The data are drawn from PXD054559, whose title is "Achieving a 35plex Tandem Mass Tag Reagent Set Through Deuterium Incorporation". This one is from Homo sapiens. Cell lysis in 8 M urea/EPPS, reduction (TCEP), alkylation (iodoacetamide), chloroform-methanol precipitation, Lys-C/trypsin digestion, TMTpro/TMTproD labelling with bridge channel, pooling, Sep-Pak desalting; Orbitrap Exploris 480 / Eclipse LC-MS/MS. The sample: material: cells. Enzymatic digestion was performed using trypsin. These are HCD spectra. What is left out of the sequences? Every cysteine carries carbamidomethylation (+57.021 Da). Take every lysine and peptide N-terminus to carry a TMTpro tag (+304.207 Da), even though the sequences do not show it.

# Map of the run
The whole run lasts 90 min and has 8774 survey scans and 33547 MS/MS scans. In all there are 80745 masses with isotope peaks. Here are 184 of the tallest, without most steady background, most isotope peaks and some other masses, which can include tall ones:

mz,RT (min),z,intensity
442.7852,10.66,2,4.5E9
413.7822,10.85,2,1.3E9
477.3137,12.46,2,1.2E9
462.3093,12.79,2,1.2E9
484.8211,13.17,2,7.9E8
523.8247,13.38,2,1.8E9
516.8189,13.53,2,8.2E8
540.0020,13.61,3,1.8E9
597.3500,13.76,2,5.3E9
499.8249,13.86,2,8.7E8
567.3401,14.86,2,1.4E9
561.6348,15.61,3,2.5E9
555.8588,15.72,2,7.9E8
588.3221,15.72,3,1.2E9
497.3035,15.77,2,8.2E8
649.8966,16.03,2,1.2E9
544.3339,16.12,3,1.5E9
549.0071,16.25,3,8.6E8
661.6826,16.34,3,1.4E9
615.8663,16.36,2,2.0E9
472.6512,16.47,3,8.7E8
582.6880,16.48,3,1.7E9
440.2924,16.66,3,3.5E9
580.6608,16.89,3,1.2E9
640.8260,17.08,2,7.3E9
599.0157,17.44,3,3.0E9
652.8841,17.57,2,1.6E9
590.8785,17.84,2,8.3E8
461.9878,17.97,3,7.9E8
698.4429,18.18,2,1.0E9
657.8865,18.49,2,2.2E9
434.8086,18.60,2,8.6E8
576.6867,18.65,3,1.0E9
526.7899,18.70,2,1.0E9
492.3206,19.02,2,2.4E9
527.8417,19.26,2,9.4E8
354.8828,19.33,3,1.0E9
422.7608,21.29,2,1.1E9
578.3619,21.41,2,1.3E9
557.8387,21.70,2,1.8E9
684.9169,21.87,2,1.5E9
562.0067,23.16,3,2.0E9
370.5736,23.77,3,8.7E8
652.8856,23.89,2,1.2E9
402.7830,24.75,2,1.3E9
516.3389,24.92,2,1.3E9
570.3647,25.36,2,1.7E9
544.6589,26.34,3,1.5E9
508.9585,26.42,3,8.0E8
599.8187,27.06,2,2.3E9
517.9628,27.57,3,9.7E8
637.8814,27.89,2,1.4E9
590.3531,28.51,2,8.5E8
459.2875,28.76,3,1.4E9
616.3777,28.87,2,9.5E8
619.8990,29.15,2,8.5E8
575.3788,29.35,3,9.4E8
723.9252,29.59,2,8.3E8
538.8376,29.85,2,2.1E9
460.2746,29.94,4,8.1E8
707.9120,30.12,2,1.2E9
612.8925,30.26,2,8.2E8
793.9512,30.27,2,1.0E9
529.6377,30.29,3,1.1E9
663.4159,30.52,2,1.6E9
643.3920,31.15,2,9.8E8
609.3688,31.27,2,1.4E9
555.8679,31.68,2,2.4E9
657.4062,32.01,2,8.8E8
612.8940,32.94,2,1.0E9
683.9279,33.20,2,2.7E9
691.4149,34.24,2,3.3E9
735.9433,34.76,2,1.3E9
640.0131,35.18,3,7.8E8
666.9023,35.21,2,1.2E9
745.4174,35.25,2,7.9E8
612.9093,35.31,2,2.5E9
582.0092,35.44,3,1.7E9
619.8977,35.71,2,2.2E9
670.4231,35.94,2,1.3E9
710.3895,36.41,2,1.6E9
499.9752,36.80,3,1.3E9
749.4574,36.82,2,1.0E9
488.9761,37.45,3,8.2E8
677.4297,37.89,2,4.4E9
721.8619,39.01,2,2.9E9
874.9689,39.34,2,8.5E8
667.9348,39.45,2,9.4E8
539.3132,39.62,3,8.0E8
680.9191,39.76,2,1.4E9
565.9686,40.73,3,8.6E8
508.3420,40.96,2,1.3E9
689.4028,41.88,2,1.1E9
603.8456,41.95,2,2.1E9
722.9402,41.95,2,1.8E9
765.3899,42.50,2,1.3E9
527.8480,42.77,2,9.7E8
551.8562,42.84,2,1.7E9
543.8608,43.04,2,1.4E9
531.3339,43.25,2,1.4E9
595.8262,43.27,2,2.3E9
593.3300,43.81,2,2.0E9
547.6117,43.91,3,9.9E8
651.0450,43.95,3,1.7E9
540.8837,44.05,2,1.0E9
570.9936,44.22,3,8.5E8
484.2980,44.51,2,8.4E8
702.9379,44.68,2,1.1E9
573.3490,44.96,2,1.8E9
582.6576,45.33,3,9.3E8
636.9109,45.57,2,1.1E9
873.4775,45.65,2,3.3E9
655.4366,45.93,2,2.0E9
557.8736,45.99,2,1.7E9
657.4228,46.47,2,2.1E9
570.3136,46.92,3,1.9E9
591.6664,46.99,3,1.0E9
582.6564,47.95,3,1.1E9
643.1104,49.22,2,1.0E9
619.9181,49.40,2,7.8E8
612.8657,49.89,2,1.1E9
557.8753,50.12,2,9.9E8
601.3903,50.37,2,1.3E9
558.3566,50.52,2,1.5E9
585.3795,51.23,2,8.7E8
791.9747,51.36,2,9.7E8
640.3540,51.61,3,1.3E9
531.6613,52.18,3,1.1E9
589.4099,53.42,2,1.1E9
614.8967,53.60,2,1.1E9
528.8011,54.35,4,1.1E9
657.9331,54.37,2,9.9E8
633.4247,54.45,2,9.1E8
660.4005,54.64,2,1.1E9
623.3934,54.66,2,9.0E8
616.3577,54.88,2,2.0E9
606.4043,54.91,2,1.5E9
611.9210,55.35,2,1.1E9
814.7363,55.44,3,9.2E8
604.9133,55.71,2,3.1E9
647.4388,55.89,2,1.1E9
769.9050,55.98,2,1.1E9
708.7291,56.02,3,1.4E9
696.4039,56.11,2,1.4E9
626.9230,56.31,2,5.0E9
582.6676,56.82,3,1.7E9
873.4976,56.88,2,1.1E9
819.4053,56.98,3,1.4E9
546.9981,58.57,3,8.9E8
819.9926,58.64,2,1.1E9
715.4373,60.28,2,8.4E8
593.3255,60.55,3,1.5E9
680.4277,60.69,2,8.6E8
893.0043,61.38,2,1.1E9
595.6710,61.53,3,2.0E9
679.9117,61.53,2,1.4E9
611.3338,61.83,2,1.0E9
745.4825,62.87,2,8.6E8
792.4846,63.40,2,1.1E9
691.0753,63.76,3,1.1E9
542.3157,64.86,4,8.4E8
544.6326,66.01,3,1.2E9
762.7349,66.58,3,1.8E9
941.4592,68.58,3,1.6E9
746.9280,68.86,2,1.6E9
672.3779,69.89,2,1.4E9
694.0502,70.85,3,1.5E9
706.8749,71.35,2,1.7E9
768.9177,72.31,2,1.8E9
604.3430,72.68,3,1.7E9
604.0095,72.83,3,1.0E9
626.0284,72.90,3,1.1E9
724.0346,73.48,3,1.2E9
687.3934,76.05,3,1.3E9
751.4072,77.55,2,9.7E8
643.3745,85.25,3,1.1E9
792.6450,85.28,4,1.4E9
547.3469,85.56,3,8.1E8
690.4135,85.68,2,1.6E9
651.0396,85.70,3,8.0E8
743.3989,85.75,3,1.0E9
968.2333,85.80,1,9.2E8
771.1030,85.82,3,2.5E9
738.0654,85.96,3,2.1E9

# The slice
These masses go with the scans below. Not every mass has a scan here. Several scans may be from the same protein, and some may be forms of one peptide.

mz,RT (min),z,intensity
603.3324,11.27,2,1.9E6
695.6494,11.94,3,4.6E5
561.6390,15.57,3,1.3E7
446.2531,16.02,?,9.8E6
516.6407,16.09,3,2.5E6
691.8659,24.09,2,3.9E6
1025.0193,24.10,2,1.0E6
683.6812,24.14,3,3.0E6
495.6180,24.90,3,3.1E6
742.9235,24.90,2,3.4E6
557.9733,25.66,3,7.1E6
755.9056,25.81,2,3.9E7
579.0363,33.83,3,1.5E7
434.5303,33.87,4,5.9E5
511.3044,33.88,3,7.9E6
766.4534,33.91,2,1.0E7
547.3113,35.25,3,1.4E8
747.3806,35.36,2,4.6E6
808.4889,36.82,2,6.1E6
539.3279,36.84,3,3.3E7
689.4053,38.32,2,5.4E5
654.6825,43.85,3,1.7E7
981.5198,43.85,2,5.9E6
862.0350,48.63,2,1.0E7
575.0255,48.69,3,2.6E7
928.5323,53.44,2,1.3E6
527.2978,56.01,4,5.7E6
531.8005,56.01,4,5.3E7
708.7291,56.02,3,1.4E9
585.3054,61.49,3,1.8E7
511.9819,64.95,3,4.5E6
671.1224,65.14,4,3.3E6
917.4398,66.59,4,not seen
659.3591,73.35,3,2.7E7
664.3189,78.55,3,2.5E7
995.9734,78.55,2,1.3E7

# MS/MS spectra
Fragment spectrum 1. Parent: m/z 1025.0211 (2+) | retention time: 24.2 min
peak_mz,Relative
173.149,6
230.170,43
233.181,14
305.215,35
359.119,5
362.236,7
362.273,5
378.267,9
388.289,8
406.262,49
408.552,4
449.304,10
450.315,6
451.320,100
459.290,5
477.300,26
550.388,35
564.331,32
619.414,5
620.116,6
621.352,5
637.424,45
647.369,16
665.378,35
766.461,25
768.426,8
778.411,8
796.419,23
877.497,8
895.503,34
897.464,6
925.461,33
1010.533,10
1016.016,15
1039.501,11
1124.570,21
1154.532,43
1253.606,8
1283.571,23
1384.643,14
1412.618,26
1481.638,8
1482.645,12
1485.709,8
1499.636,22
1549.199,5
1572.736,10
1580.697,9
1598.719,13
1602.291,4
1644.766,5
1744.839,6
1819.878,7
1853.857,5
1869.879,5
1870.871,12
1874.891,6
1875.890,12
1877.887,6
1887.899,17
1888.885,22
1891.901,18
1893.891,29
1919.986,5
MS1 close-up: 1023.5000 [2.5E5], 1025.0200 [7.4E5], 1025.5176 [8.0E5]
What each peak is:
y1: 451.320
b1: 406.262
y3: 637.424
b8: 1154.532
tag ion: 305.215
b4: 665.378
y2: 550.388
y5: 895.503
b6: 925.461
b3: 564.331
b10: 1412.618
b2: 477.300
y4: 766.461
b9: 1283.571
b5: 796.419
b11: 1499.636
y7: 1124.570
b4-H2O: 647.369
precursor-H2O++: 1016.016
b12: 1598.719
b11-H2O iso1: 1482.645
b7: 1039.501
y6: 1010.533
a2: 449.304
y11: 1572.736
b12-H2O: 1580.697
a1: 378.267
y5-H2O: 877.497
y10: 1485.709
y8: 1253.606
b5-H2O: 778.411
b11-H2O: 1481.638
a5: 768.426
a6: 897.464
y3-H2O: 619.414
b2-H2O: 459.290
int(END): 359.119
Putative peptide: TASTMENDEESVK [secure]
Source protein: Solute carrier family 25 member 36 (SLC25A36, Q96CQ1)

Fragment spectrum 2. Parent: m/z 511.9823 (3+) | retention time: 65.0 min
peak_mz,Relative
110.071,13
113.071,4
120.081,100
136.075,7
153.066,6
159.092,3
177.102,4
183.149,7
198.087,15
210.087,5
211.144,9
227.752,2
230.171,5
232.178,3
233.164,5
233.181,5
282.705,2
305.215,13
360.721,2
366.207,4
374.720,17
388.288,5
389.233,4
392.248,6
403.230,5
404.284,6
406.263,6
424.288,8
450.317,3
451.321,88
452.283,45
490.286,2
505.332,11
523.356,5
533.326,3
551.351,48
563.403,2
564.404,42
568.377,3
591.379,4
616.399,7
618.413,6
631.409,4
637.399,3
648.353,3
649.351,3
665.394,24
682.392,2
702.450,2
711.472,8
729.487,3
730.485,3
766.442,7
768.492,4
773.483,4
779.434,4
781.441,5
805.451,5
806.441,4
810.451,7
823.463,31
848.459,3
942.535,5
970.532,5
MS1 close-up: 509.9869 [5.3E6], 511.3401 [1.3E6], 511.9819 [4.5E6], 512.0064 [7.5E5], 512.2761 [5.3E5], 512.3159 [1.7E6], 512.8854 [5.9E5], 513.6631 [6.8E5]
What each peak is:
immonium F: 120.081
y1: 451.321
b2: 551.351
b1: 452.283
y2: 564.404
b5: 823.463
b3: 665.394
tag ion: 305.215
y3: 711.472
a1: 424.288
b4: 766.442
a6: 942.535
b5-H2O: 805.451
a2: 523.356
b6: 970.532
y4: 768.492
b5-NH3: 806.441
a3: 637.399
y2++: 282.705
Putative peptide: FVNTGFIK [secure]
Source protein: Estradiol 17-beta-dehydrogenase 11 (HSD17B11, Q8NBQ5)

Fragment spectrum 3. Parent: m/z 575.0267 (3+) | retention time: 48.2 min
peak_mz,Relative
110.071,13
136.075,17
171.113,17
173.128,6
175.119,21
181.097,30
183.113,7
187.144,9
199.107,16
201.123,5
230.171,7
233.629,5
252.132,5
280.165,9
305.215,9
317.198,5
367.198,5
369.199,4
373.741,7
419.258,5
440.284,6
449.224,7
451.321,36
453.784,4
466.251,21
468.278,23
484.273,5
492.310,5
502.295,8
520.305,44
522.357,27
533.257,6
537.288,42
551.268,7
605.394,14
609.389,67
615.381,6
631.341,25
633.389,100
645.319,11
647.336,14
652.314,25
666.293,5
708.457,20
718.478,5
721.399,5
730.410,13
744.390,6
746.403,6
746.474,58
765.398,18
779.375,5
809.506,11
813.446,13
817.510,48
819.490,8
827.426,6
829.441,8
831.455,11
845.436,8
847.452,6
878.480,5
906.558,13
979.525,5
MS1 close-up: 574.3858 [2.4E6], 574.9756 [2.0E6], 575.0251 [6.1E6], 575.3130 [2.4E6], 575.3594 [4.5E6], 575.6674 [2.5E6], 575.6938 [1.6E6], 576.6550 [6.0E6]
What each peak is:
b4: 633.389
y3: 609.389
b5: 746.474
b6: 817.510
b3: 520.305
y1: 451.321
int(PT-H2O): 181.097
y2: 522.357
y4: 708.457
int(PT-CO): 171.113
int(PT): 199.107
a4: 605.394
y6: 906.558
y5: 809.506
tag ion: 305.215
b3-H2O: 502.295
int(TV-H2O): 183.113
int(TV-CO): 173.128
b4-H2O: 615.381
int(TV): 201.123
a5: 718.478
b2: 419.258
a3: 492.310
y6++: 453.784
Putative peptide: GGTILAPTVSAK [secure]
Source protein: Probable ATP-dependent RNA helicase DDX46 (DDX46, Q7L014)

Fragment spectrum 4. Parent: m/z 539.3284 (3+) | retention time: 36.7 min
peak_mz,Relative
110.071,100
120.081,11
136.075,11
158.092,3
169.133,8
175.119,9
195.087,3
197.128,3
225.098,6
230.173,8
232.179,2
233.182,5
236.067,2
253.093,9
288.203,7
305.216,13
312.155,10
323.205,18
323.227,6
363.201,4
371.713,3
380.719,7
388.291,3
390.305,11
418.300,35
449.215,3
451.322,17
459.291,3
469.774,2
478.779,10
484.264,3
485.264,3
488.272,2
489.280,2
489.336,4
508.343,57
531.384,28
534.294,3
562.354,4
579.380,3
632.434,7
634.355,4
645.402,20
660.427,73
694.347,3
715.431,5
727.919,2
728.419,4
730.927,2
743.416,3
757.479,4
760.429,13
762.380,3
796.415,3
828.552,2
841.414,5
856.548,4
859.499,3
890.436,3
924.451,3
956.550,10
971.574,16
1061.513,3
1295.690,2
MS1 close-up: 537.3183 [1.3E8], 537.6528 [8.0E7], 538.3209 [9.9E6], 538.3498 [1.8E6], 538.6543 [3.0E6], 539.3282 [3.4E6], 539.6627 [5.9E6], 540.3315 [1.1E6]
What each peak is:
immonium H: 110.071
b3: 660.427
y2: 508.343
b1: 418.300
b2: 531.384
y3: 645.402
y3++: 323.205
y1: 451.322
b6: 971.574
y4: 760.429
tag ion: 305.216
a1: 390.305
y6++: 478.779
int(PVD): 312.155
y6: 956.550
int(DH): 253.093
int(PV-CO): 169.133
a3: 632.434
y4++: 380.719
int(DH-CO): 225.098
b5: 856.548
b4: 757.479
int(PV): 197.128
y4-H2O++: 371.713
y5: 859.499
int(HG): 195.087
y7-H2O++: 534.294
int(PVDH): 449.215
y6-H2O++: 469.774
a5: 828.552
Putative peptide: LLEPVDHGK [secure]
Source protein: Probable ATP-dependent RNA helicase DDX46 (DDX46, Q7L014)

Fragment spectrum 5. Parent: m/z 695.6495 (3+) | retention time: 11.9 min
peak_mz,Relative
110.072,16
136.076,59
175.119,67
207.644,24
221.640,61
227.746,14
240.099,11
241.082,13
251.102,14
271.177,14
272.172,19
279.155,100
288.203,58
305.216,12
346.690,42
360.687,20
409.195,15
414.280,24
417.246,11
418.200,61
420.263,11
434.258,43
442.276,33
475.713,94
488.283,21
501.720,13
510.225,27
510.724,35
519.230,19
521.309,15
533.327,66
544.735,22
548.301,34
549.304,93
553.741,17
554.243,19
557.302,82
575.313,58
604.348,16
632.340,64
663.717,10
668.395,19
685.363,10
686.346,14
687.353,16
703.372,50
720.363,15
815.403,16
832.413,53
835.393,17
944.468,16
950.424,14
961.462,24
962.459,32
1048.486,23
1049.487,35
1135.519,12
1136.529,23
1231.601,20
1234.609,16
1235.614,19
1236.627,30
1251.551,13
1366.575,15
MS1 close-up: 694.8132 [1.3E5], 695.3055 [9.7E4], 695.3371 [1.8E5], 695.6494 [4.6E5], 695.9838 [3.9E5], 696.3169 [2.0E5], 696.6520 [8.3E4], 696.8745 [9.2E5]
What each peak is:
b2++: 279.155
b5++: 475.713
b2: 557.302
y1: 175.119
b1++: 221.640
b4++: 418.200
immonium Y: 136.076
y5: 575.313
y2: 288.203
y7: 832.413
y6: 703.372
b1: 442.276
b6-H2O++: 510.225
a1: 414.280
y8: 961.462
y9: 1048.486
y4: 488.283
b3++: 360.687
b6++: 519.230
b7-H2O++ iso1: 554.243
b4: 835.393
b7-H2O++: 553.741
immonium H: 110.072
y7-NH3: 815.403
b3: 720.363
b4-H2O++: 409.195
b5: 950.424
y2-NH3: 271.177
y6-NH3: 686.346
y10: 1135.519
tag ion: 305.216
y3: 417.246
y6-H2O: 685.363
Putative peptide: HDYDDSSEEQSAEIR [secure]
Source protein: a variant or close relative of RNA-binding protein 10 (RBM10, P98175)

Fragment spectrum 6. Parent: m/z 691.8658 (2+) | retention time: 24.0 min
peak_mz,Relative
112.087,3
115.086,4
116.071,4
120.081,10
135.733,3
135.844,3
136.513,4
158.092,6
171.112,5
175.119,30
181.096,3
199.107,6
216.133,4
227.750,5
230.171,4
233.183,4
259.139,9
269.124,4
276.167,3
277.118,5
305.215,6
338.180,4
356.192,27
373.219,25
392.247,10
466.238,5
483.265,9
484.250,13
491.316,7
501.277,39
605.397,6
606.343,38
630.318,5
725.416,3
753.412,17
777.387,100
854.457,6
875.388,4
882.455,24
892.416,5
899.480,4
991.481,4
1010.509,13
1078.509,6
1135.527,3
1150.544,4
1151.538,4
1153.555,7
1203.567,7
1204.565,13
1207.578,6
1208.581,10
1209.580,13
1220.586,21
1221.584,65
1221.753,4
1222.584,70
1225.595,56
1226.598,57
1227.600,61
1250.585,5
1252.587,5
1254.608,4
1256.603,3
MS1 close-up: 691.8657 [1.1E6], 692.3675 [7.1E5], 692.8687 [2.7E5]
What each peak is:
y6: 777.387
y4: 501.277
b3: 606.343
y1: 175.119
y3-NH3: 356.192
y3: 373.219
b5: 882.455
b4: 753.412
b6: 1010.509
y4-NH3: 484.250
immonium F: 120.081
b1: 392.247
y4-H2O: 483.265
y2-NH3: 259.139
b2: 491.316
tag ion: 305.215
a5: 854.457
y1-NH3: 158.092
int(PT): 199.107
int(FE): 277.118
y7: 892.416
y5: 630.318
int(PT-CO): 171.112
y8: 991.481
y7-NH3: 875.388
int(PT-H2O): 181.096
a4: 725.416
immonium R-NH3: 112.087
y2: 276.167
Putative peptide: SVDFEQPTR [secure]
Source protein: RNA-binding protein 10 (RBM10, P98175)

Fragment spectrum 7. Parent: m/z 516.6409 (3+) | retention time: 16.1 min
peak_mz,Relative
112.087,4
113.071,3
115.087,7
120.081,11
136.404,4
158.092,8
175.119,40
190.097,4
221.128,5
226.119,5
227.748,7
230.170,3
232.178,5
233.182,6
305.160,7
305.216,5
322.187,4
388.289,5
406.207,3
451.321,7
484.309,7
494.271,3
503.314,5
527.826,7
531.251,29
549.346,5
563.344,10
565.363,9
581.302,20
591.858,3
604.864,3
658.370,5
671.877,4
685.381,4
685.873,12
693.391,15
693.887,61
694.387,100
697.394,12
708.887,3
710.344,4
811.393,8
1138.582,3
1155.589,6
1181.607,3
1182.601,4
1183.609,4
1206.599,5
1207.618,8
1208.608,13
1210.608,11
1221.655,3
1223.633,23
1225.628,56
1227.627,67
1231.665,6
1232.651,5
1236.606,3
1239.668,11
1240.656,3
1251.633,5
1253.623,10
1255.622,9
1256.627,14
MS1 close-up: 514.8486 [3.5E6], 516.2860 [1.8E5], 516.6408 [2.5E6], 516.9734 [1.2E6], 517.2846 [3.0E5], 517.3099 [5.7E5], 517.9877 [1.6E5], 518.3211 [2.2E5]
What each peak is:
y1: 175.119
y5: 581.302
immonium F: 120.081
b5++: 563.344
y7: 811.393
y1-NH3: 158.092
b3++: 484.309
b4++: 527.826
y2-NH3: 305.160
tag ion: 305.216
y6: 710.344
y2: 322.187
immonium R-NH3: 112.087
b6-H2O++: 604.864
y7++: 406.207
y4: 494.271
Putative peptide: KTESATFR [secure]
Source protein: Protein mono-ADP-ribosyltransferase PARP14 (PARP14, Q460N5)

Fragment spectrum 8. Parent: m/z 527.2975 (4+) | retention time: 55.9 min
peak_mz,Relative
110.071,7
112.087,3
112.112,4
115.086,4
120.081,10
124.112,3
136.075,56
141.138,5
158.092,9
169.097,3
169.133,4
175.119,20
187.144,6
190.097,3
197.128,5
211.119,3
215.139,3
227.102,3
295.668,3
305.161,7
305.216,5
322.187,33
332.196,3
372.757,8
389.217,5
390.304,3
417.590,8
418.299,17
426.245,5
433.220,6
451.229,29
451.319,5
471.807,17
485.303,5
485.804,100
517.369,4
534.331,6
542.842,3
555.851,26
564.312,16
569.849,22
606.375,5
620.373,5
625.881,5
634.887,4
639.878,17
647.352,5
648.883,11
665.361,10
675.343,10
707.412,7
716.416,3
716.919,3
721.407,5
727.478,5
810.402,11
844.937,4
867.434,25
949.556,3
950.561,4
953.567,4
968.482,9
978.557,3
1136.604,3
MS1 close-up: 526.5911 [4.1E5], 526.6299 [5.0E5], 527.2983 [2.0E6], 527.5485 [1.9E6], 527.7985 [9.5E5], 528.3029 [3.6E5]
What each peak is:
b6++: 485.804
immonium Y: 136.075
y2: 322.187
y3: 451.229
y7: 867.434
b8++: 569.849
y1: 175.119
b10-H2O++: 639.878
b1: 418.299
y4: 564.312
b10++: 648.883
immonium F: 120.081
y1-NH3: 158.092
y8: 968.482
b4++: 372.757
y2-NH3: 305.161
y3-H2O: 433.220
b7++: 534.331
int(T(-h2o)L): 197.128
b11-H2O++: 721.407
tag ion: 305.216
b4-NH3: 727.478
y5: 647.352
b9++: 620.373
int(T(-h2o)L-CO): 169.133
b2: 517.369
b6-NH3: 953.567
y15++: 844.937
a1: 390.304
immonium R-NH3: 112.087
int(PE): 227.102
int(PA): 169.097
Putative peptide: LVARPEPATGYT(-h2o)LEFR [uncertain]
Source protein: Fascin (FSCN1, Q16658), if the peptide is right

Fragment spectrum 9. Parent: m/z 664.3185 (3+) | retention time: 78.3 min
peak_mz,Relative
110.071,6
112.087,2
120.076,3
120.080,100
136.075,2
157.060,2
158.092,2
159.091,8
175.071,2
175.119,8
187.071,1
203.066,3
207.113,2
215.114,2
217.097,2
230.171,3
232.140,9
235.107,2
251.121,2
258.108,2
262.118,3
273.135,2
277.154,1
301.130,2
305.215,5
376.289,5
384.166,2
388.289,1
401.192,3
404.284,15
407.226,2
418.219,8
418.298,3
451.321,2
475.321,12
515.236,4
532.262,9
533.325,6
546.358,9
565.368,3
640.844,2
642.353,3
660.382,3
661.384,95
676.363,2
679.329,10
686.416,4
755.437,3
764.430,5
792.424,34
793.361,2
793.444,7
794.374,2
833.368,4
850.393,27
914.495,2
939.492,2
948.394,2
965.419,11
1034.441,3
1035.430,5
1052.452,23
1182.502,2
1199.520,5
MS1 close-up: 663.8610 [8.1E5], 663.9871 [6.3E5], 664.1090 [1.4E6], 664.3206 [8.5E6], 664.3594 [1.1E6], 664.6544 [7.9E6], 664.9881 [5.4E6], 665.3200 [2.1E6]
What each peak is:
immonium F: 120.080
b4: 661.384
b5: 792.424
y7: 850.393
y9: 1052.452
b1: 404.284
b2: 475.321
y8: 965.419
y5: 679.329
y2: 232.140
y4: 532.262
b3: 546.358
y1: 175.119
immonium W: 159.091
y3: 418.219
a5: 764.430
y10: 1199.520
tag ion: 305.215
a1: 376.289
y9-NH3: 1035.430
y7-NH3: 833.368
y4-NH3: 515.236
y9-H2O: 1034.441
int(SD): 203.066
y3-NH3: 401.192
int(NF): 262.118
y8-NH3: 948.394
y1-NH3: 158.092
int(FS-CO): 207.113
b6: 939.492
int(AAD): 258.108
int(FS-H2O): 217.097
y10-NH3: 1182.502
immonium R-NH3: 112.087
int(NW): 301.130
int(NW-CO): 273.135
int(FS): 235.107
y2-NH3: 215.114
int(SD-CO): 175.071
int(AD): 187.071
Putative peptide: VAADMFSDGNFNWGR [secure]
Source protein: Apoptosis regulator BAX (BAX, Q07812)

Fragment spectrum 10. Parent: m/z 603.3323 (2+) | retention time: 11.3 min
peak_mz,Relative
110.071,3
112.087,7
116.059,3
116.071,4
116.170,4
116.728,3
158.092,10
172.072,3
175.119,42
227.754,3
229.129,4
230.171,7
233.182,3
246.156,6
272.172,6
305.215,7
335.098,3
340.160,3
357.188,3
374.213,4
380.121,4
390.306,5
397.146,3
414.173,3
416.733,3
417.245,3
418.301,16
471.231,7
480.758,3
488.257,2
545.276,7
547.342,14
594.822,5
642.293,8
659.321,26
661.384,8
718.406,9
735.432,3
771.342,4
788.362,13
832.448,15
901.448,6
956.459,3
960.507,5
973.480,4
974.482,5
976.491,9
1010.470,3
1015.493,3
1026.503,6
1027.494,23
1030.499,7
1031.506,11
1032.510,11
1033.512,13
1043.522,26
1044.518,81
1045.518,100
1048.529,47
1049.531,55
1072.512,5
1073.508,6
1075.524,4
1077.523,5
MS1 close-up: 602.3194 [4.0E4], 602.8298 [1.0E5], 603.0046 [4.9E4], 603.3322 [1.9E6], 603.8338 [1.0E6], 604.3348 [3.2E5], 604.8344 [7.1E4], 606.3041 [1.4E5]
What each peak is:
y1: 175.119
y6: 659.321
b1: 418.301
b5: 832.448
b2: 547.342
y7: 788.362
y1-NH3: 158.092
b4: 718.406
y6-NH3: 642.293
b3: 661.384
y5: 545.276
immonium R-NH3: 112.087
y4-NH3: 471.231
tag ion: 305.215
y2: 246.156
a1: 390.306
precursor-NH3++: 594.822
b6: 960.507
y2-NH3: 229.129
y3: 374.213
y7-NH3: 771.342
y3-NH3: 357.188
int(NGNQ): 414.173
y4: 488.257
Putative peptide: LENGNQAR [secure]
Source protein: DNA (cytosine-5)-methyltransferase 1 (DNMT1, P26358)

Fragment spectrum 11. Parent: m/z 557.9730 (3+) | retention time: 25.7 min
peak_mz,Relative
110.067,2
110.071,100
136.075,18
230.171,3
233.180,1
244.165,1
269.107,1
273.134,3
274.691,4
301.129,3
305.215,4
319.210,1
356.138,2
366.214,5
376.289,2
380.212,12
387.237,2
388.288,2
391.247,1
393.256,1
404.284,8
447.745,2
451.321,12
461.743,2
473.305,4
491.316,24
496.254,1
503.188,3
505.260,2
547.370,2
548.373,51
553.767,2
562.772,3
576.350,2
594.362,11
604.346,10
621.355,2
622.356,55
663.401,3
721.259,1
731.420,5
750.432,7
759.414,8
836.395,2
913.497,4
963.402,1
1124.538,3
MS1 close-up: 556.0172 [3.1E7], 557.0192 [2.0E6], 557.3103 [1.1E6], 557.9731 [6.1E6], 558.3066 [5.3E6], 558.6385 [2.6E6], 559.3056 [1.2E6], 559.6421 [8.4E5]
What each peak is:
immonium H: 110.071
b3: 622.356
y2: 548.373
b2: 491.316
immonium Y: 136.075
b4++: 380.212
y1: 451.321
a3: 594.362
b3-H2O: 604.346
b1: 404.284
b4: 759.414
y4: 750.432
a4: 731.420
tag ion: 305.215
b2-H2O: 473.305
y2++: 274.691
y5: 913.497
b7++: 562.772
y3: 663.401
int(HYSD): 503.188
int(HY): 301.129
b7: 1124.538
int(HY-CO): 273.134
a1: 376.289
int(SMH): 356.138
b5++: 461.743
b6++: 505.260
b7-H2O++: 553.767
int(MH): 269.107
b6-H2O++: 496.254
Putative peptide: VSMHYSDPK [secure]
Source protein: RNA-binding protein 10 (RBM10, P98175)

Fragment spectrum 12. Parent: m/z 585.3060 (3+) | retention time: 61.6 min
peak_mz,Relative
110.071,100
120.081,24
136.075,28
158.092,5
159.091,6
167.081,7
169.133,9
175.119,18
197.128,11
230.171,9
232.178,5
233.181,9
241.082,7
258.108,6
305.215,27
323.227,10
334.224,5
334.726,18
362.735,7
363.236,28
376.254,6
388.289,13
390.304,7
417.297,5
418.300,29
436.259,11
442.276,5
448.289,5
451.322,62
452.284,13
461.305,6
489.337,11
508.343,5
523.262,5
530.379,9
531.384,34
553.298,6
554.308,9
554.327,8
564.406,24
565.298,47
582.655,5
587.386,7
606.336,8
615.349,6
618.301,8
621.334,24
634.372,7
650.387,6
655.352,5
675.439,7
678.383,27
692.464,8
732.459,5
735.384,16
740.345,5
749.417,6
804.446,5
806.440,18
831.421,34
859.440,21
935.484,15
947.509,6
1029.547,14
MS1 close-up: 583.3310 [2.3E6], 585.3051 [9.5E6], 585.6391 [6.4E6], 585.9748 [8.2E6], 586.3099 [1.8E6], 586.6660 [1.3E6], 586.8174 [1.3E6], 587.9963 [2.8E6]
What each peak is: none made
Putative peptide: unknown

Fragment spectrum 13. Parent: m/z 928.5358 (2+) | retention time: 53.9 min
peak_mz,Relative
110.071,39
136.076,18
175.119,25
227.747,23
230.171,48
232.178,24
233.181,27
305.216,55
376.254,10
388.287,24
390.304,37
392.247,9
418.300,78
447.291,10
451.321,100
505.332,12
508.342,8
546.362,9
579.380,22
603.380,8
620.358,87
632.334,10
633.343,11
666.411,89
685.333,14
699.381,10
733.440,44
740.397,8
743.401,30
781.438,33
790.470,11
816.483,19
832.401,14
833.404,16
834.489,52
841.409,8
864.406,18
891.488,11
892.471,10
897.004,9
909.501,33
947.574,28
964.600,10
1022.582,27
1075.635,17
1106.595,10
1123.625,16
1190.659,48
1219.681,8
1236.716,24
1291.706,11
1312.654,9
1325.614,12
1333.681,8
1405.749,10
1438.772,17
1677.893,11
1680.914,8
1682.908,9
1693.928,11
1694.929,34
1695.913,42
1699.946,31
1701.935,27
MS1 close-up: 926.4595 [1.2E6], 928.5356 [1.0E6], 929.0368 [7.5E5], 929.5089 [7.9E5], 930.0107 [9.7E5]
What each peak is:
y1: 451.321
y3: 666.411
b3: 620.358
b1: 418.300
tag ion: 305.216
b5: 834.489
b8: 1190.659
b4: 733.440
a1: 390.304
y4: 781.438
y5: 909.501
b6: 947.574
y6: 1022.582
y8: 1236.716
y2: 579.380
b5-H2O: 816.483
b7: 1075.635
y10: 1438.772
y7: 1123.625
b2: 505.332
y5-H2O: 891.488
b10: 1405.749
y7-NH3: 1106.595
y5-NH3: 892.471
y8-NH3: 1219.681
Putative peptide: LSDLTLQDSQK [secure]
Source protein: Pleckstrin homology domain-containing family G member 1 (PLEKHG1, Q9ULL1)

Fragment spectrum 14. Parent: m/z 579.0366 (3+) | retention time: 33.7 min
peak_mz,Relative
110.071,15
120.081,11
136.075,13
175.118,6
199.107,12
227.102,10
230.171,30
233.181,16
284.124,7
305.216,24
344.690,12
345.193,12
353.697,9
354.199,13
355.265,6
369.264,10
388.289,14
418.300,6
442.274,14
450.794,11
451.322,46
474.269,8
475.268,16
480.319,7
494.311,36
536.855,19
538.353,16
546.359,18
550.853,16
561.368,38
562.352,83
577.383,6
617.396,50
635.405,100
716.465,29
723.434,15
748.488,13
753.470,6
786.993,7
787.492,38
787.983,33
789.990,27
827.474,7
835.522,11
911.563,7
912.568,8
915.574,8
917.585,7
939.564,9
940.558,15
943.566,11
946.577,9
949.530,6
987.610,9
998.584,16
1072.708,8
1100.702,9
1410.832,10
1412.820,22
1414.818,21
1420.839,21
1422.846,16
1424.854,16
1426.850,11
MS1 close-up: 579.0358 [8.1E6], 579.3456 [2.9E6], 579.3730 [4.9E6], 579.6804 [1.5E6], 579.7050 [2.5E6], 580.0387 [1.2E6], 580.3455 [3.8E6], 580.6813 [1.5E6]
What each peak is:
y3: 635.405
y3-H2O: 617.396
y1: 451.322
b3++: 494.311
tag ion: 305.216
b4++: 550.853
y6: 998.584
y2: 538.353
immonium Y: 136.075
y4: 748.488
y5: 835.522
b2++: 450.794
b1++: 369.264
b3: 987.610
b4: 1100.702
a4: 1072.708
Putative peptide: KYSLPSK [secure]
Source protein: Tyrosine-protein kinase BAZ1B (BAZ1B, Q9UIG0)

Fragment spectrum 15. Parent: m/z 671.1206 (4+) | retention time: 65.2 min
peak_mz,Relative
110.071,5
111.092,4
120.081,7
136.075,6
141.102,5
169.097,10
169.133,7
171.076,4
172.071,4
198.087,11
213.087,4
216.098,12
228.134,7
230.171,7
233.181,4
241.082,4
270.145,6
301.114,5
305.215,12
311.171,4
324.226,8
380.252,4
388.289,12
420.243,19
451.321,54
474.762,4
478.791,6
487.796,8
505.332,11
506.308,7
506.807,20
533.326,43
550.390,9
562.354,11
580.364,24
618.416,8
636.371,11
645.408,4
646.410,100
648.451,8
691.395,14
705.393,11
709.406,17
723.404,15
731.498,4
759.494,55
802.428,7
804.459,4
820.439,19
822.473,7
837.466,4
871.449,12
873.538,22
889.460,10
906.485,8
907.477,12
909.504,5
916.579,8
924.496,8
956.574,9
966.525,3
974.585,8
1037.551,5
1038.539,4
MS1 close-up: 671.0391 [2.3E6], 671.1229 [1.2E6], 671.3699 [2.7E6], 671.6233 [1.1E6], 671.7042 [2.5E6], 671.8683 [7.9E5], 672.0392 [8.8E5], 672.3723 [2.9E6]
What each peak is:
y1: 451.321
b4: 723.404
tag ion: 305.215
b3: 636.371
b2: 505.332
b4-H2O: 705.393
y2: 550.390
y3++: 324.226
y6: 916.579
b5: 822.473
b6: 909.504
b5-H2O: 804.459
b7: 966.525
Putative peptide: SLMSVSGAETVNGEVPATPVK [secure]
Source protein: RELT-like protein 1 (RELL1, Q8IUW5)

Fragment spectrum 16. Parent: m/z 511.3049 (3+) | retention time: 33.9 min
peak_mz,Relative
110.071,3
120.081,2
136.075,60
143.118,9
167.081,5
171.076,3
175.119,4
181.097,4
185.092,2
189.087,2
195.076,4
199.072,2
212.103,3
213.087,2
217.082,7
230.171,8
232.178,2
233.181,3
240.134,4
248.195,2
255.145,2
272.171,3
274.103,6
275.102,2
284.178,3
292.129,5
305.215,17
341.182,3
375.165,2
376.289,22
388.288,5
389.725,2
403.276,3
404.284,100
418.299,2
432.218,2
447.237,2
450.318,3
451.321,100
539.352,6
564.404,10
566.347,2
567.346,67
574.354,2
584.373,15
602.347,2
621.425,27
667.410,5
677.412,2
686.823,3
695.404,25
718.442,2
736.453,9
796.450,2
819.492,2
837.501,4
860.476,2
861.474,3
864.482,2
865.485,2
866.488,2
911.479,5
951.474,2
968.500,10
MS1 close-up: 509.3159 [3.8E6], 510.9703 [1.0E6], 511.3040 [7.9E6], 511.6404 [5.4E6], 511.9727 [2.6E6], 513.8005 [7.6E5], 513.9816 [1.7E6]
What each peak is:
b1: 404.284
y1: 451.321
b2: 567.346
immonium Y: 136.075
y3: 621.425
b3: 695.404
a1: 376.289
tag ion: 305.215
y2: 564.404
b6: 968.500
y4: 736.453
int(TD): 217.082
int(TDG): 274.103
a2: 539.352
b5: 911.479
int(YQ): 292.129
a3: 667.410
y5: 837.501
int(TD-H2O): 199.072
b6-NH3: 951.474
int(TD-CO): 189.087
b4: 796.450
y5-H2O: 819.492
y4-H2O: 718.442
Putative peptide: VYQTDGLK [secure]
Source protein: Solute carrier family 25 member 36 (SLC25A36, Q96CQ1)

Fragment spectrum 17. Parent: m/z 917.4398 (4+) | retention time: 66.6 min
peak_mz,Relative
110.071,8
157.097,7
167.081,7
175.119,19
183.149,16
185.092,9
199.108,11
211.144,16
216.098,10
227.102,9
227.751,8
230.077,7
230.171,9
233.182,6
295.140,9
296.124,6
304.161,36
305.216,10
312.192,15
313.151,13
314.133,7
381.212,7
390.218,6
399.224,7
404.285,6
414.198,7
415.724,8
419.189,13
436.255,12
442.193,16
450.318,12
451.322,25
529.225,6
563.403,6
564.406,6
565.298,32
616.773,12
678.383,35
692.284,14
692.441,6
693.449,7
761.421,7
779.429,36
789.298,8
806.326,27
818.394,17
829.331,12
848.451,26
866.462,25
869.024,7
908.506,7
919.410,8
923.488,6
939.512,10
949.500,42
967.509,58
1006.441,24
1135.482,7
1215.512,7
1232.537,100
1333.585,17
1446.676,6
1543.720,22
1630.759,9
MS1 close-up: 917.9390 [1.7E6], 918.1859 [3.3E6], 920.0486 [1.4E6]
What each peak is:
y11: 1232.537
b6: 967.509
b6-H2O: 949.500
y2: 304.161
b4: 779.429
b3: 678.383
b2: 565.298
y7: 806.326
b5-H2O: 848.451
b5: 866.462
y9: 1006.441
y14: 1543.720
y1: 175.119
y12: 1333.585
int(PL-CO): 183.149
int(PSQE): 442.193
int(PL): 211.144
int(PLT): 312.192
y6: 692.284
int(PSQ): 313.151
y3: 419.189
y11++: 616.773
b1: 436.255
int(TP): 199.108
tag ion: 305.216
int(SQ): 216.098
a6: 939.512
y15: 1630.759
int(PE): 227.102
int(PS): 185.092
int(PSQ-H2O): 295.140
y8: 919.410
y7-NH3: 789.298
int(TPSQ): 414.198
y10: 1135.482
int(PES): 314.133
int(GGD): 230.077
b4-H2O: 761.421
int(SPLT): 399.224
y11-NH3: 1215.512
int(PS-H2O): 167.081
int(PS-CO): 157.097
y13: 1446.676
int(PSQES): 529.225
int(PES-H2O): 296.124
Putative peptide: MELTSTPSQESAGGDLQSPLTPESINGTDDER [secure]
Source protein: Homer protein homolog 1 (HOMER1, Q86YM7)

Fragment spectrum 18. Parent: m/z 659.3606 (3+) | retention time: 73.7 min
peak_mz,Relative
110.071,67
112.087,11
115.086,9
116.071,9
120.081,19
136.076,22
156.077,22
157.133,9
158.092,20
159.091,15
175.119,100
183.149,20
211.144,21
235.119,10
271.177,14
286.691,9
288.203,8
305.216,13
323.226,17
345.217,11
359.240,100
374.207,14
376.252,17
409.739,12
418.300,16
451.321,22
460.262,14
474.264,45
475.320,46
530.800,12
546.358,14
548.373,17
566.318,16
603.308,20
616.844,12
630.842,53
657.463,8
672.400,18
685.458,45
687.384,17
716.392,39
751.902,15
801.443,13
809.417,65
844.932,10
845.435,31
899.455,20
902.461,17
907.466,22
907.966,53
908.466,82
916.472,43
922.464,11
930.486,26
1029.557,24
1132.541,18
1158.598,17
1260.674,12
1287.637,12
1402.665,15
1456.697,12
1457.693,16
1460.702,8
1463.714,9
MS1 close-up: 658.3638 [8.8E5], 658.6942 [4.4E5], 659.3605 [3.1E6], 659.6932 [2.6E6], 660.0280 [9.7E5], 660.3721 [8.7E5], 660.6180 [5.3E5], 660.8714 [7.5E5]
What each peak is:
y1: 175.119
y3: 359.240
b11++: 809.417
b8++: 630.842
y4: 474.264
y8: 916.472
y6: 716.392
y7: 845.435
b5-NH3: 930.486
y9: 1029.557
y8-NH3: 899.455
y5: 603.308
y1-NH3: 158.092
b3-NH3: 672.400
b9++: 687.384
y10: 1158.598
b7++: 566.318
b1: 418.300
y12: 1402.665
b10++: 751.902
y2-NH3: 271.177
b4-NH3: 801.443
tag ion: 305.216
b8: 1260.674
b4++: 409.739
y11: 1287.637
b6++: 530.800
immonium R-NH3: 112.087
b3++: 345.217
b12++: 844.932
y2: 288.203
Putative peptide: LRDEELAELEDALR [secure]
Source protein: Tumor necrosis factor receptor type 1-associated DEATH domain protein (TRADD, Q15628)

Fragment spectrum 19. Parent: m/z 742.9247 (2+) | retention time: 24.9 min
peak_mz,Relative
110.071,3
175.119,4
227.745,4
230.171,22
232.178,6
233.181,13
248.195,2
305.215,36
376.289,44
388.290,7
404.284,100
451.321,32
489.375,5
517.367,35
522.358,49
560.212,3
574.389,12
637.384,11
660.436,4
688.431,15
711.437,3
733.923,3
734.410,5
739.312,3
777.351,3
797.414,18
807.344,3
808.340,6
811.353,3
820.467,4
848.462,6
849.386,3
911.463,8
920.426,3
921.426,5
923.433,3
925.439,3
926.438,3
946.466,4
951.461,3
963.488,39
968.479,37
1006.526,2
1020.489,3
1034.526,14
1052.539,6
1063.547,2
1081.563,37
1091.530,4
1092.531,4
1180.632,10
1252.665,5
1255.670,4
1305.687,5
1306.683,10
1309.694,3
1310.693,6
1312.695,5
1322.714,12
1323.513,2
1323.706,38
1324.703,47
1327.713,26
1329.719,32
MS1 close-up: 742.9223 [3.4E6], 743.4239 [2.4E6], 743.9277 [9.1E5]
What each peak is:
b1: 404.284
y2: 522.358
a1: 376.289
b6: 963.488
y6: 968.479
y7: 1081.563
tag ion: 305.215
b2: 517.367
y1: 451.321
y4: 797.414
b4: 688.431
b7: 1034.526
b3: 574.389
y3: 637.384
y5: 911.463
b5: 848.462
precursor-NH3++: 734.410
a2: 489.375
a4: 660.436
b6-NH3: 946.466
a5: 820.467
y6-NH3: 951.461
precursor-H2O++: 733.923
y7-H2O: 1063.547
a7: 1006.526
Putative peptide: VIGNCDAK [secure]
Source protein: Asparaginyl-tRNA synthetase (NARS2, Q96I59)

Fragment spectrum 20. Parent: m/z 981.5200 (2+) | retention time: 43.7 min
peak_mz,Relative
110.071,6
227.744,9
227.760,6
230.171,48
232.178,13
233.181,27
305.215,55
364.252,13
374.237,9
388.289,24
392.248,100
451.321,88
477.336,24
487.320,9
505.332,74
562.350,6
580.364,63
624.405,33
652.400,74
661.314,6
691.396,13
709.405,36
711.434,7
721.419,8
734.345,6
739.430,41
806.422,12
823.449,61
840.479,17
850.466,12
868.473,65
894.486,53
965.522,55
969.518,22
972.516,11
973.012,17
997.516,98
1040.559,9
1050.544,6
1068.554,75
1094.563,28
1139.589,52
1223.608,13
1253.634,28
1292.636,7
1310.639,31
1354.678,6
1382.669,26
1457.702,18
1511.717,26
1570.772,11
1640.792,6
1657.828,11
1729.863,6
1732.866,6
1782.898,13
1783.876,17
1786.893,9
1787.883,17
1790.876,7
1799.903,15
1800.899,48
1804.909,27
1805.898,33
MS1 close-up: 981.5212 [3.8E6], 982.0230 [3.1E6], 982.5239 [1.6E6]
What each peak is:
b1: 392.248
b6: 997.516
y1: 451.321
b7: 1068.554
b2: 505.332
b3: 652.400
b5: 868.473
y2: 580.364
y4: 823.449
y6: 965.522
tag ion: 305.215
y5: 894.486
b8: 1139.589
b4: 739.430
y3: 709.405
a3: 624.405
y9: 1310.639
y7: 1094.563
b9: 1253.634
b11: 1511.717
b10: 1382.669
a2: 477.336
a6: 969.518
y10: 1457.702
precursor-NH3++: 973.012
a5: 840.479
y3-H2O: 691.396
a1: 364.252
y8: 1223.608
y4-NH3: 806.422
b5-H2O: 850.466
precursor-H2O++: 972.516
a7: 1040.559
b2-H2O: 487.320
b4-H2O: 721.419
a4: 711.434
y9-H2O: 1292.636
b7-H2O: 1050.544
y2-H2O: 562.350
a10: 1354.678
Putative peptide: SLFSEEAANEEK [secure]
Source protein: Steroid receptor RNA activator 1 (SRA1, Q9HD15)

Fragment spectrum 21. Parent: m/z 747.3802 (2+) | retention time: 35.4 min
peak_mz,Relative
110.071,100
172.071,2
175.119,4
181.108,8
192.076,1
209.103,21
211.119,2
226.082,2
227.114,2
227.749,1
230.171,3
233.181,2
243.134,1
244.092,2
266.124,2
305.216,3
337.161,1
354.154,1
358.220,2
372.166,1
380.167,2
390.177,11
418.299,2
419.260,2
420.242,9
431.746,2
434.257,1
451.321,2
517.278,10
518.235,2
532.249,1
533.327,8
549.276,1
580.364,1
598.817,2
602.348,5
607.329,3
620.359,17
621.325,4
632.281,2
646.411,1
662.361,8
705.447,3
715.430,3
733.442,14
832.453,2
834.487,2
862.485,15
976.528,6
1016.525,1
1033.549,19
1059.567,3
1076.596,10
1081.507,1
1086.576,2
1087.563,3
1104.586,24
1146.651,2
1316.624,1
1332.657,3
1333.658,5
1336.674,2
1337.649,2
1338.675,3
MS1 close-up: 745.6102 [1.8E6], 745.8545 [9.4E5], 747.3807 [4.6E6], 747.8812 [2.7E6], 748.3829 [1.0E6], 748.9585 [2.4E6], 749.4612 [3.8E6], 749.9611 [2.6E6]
What each peak is:
immonium H: 110.071
b8: 1104.586
int(AH): 209.103
b7: 1033.549
b3: 620.359
b5: 862.485
b4: 733.442
y3: 390.177
a8: 1076.596
b1: 420.242
int(AH-CO): 181.108
b2: 533.327
b6: 976.528
b3-H2O: 602.348
b9++: 621.325
tag ion: 305.216
b8-NH3: 1087.563
a4: 705.447
b4-H2O: 715.430
int(EN-H2O): 226.082
a5: 834.487
b8-H2O: 1086.576
y6: 632.281
int(NG): 172.071
int(GAH): 266.124
y5: 518.235
int(EN): 244.092
int(NGAH): 380.167
y3-H2O: 372.166
int(GAHA): 337.161
b7-NH3: 1016.525
int(LE): 243.134
Putative peptide: DLSLENGAHAY [secure]
Source protein: DNA (cytosine-5)-methyltransferase 1 (DNMT1, P26358)

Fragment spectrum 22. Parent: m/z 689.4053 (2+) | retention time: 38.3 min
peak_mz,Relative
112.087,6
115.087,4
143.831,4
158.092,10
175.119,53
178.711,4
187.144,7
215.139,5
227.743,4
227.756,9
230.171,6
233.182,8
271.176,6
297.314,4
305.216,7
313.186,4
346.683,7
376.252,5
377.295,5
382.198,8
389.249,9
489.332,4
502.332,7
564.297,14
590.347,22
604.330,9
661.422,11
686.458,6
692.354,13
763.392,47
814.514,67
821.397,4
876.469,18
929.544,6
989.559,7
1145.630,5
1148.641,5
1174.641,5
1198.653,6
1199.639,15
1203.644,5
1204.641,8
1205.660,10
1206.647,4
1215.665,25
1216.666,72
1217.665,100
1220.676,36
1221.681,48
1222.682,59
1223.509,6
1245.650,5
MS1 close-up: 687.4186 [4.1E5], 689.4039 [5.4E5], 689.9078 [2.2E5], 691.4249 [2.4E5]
What each peak is:
y7: 814.514
y1: 175.119
b5: 763.392
b6: 876.469
b3: 564.297
b4: 692.354
y1-NH3: 158.092
y3: 389.249
tag ion: 305.216
y4: 502.332
b7: 989.559
immonium R-NH3: 112.087
y6: 686.458
y8: 929.544
y2-NH3: 271.176
int(QAI): 313.186
Putative peptide: GSDQAIITLR [secure]
Source protein: Basigin (BSG, P35613)

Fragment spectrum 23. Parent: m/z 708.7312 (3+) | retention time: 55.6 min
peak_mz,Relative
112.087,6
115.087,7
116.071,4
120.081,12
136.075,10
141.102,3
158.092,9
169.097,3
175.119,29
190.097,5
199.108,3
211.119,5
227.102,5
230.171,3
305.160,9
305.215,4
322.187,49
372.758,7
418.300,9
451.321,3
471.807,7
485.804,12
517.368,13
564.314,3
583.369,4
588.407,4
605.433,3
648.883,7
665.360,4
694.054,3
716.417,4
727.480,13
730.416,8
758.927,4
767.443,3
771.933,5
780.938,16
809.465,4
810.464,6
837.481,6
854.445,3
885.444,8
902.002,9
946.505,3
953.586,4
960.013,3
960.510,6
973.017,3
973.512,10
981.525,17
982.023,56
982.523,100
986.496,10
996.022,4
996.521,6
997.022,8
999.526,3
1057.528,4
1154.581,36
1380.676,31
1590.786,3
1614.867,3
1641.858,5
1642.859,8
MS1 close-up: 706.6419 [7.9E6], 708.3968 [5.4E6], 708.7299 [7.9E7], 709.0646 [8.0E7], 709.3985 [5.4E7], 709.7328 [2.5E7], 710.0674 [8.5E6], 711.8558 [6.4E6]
What each peak is:
y2: 322.187
y10: 1154.581
y12: 1380.676
y1: 175.119
b12++: 780.938
b2: 517.368
b4-NH3: 727.480
b6++: 485.804
immonium F: 120.081
immonium Y: 136.075
y8: 986.496
y2-NH3: 305.160
y1-NH3: 158.092
b1: 418.300
b14++: 902.002
b11++: 730.416
y7: 885.444
b10++: 648.883
b4++: 372.758
b13++: 837.481
immonium R-NH3: 112.087
b12-H2O++: 771.933
int(PE): 227.102
b3: 588.407
y9: 1057.528
y5: 665.360
tag ion: 305.215
int(PE-CO): 199.108
int(PA): 169.097
y14-NH3: 1590.786
y4: 564.314
int(PA-CO): 141.102
Putative peptide: LVARPEPATGYTLEFR [secure]
Source protein: Fascin (FSCN1, Q16658)

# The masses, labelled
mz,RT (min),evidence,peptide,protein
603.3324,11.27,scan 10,LENGNQAR,DNMT1
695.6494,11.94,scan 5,HDYDDSSEEQSAEIR,a variant or close relative of RBM10
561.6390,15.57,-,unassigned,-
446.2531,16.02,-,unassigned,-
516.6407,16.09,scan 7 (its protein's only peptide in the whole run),KTESATFR,PARP14 (rests on one peptide)
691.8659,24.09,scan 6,SVDFEQPTR,RBM10
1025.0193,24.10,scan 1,TASTMENDEESVK,SLC25A36
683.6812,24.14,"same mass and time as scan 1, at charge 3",TASTMENDEESVK,SLC25A36
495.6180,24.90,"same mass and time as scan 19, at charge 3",VIGNCDAK,NARS2
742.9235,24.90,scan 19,VIGNCDAK,NARS2
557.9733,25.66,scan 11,VSMHYSDPK,RBM10
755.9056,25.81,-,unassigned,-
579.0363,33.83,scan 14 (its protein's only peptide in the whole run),KYSLPSK,BAZ1B (rests on one peptide)
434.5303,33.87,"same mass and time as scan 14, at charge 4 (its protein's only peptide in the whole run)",KYSLPSK,BAZ1B (rests on one peptide)
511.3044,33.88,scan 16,VYQTDGLK,SLC25A36
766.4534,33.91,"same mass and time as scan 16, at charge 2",VYQTDGLK,SLC25A36
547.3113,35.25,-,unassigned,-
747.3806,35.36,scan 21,DLSLENGAHAY,DNMT1
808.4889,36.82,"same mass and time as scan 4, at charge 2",LLEPVDHGK,DDX46
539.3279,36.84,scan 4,LLEPVDHGK,DDX46
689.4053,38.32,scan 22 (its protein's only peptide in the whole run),GSDQAIITLR,BSG (rests on one peptide)
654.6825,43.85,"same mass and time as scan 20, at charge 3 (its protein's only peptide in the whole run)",SLFSEEAANEEK,SRA1 (rests on one peptide)
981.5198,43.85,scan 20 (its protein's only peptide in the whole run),SLFSEEAANEEK,SRA1 (rests on one peptide)
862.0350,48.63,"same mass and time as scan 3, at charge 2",GGTILAPTVSAK,DDX46
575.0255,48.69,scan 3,GGTILAPTVSAK,DDX46
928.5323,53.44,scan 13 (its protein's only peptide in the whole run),LSDLTLQDSQK,PLEKHG1 (rests on one peptide)
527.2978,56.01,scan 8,LVARPEPATGYT(-h2o)LEFR (uncertain),"FSCN1, if the peptide is right"
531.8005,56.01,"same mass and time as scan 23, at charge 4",LVARPEPATGYTLEFR,FSCN1
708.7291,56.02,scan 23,LVARPEPATGYTLEFR,FSCN1
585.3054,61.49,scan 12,unassigned,-
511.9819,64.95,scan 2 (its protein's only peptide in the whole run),FVNTGFIK,HSD17B11 (rests on one peptide)
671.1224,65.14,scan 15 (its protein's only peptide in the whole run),SLMSVSGAETVNGEVPATPVK,RELL1 (rests on one peptide)
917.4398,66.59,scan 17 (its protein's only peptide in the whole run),MELTSTPSQESAGGDLQSPLTPESINGTDDER,HOMER1 (rests on one peptide)
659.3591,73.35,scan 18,LRDEELAELEDALR,TRADD
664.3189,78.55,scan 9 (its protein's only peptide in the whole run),VAADMFSDGNFNWGR,BAX (rests on one peptide)
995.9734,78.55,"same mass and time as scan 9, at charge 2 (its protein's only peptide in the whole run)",VAADMFSDGNFNWGR,BAX (rests on one peptide)

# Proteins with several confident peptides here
- Scans 1 and 16: 2 peptides of Solute carrier family 25 member 36 (SLC25A36, Q96CQ1). These scans cover residues 167-174 and 209-221 of its 311 residues.
- Scans 3 and 4: 2 peptides of Probable ATP-dependent RNA helicase DDX46 (DDX46, Q7L014). These scans cover residues 317-325 and 883-894 of its 1031 residues.
- Scans 5, 6 and 11: 3 peptides of RNA-binding protein 10 (RBM10, P98175) or of its close relatives.
- Scans 10 and 21: 2 peptides of DNA (cytosine-5)-methyltransferase 1 (DNMT1, P26358). These scans cover residues 89-99 and 107-114 of its 1616 residues.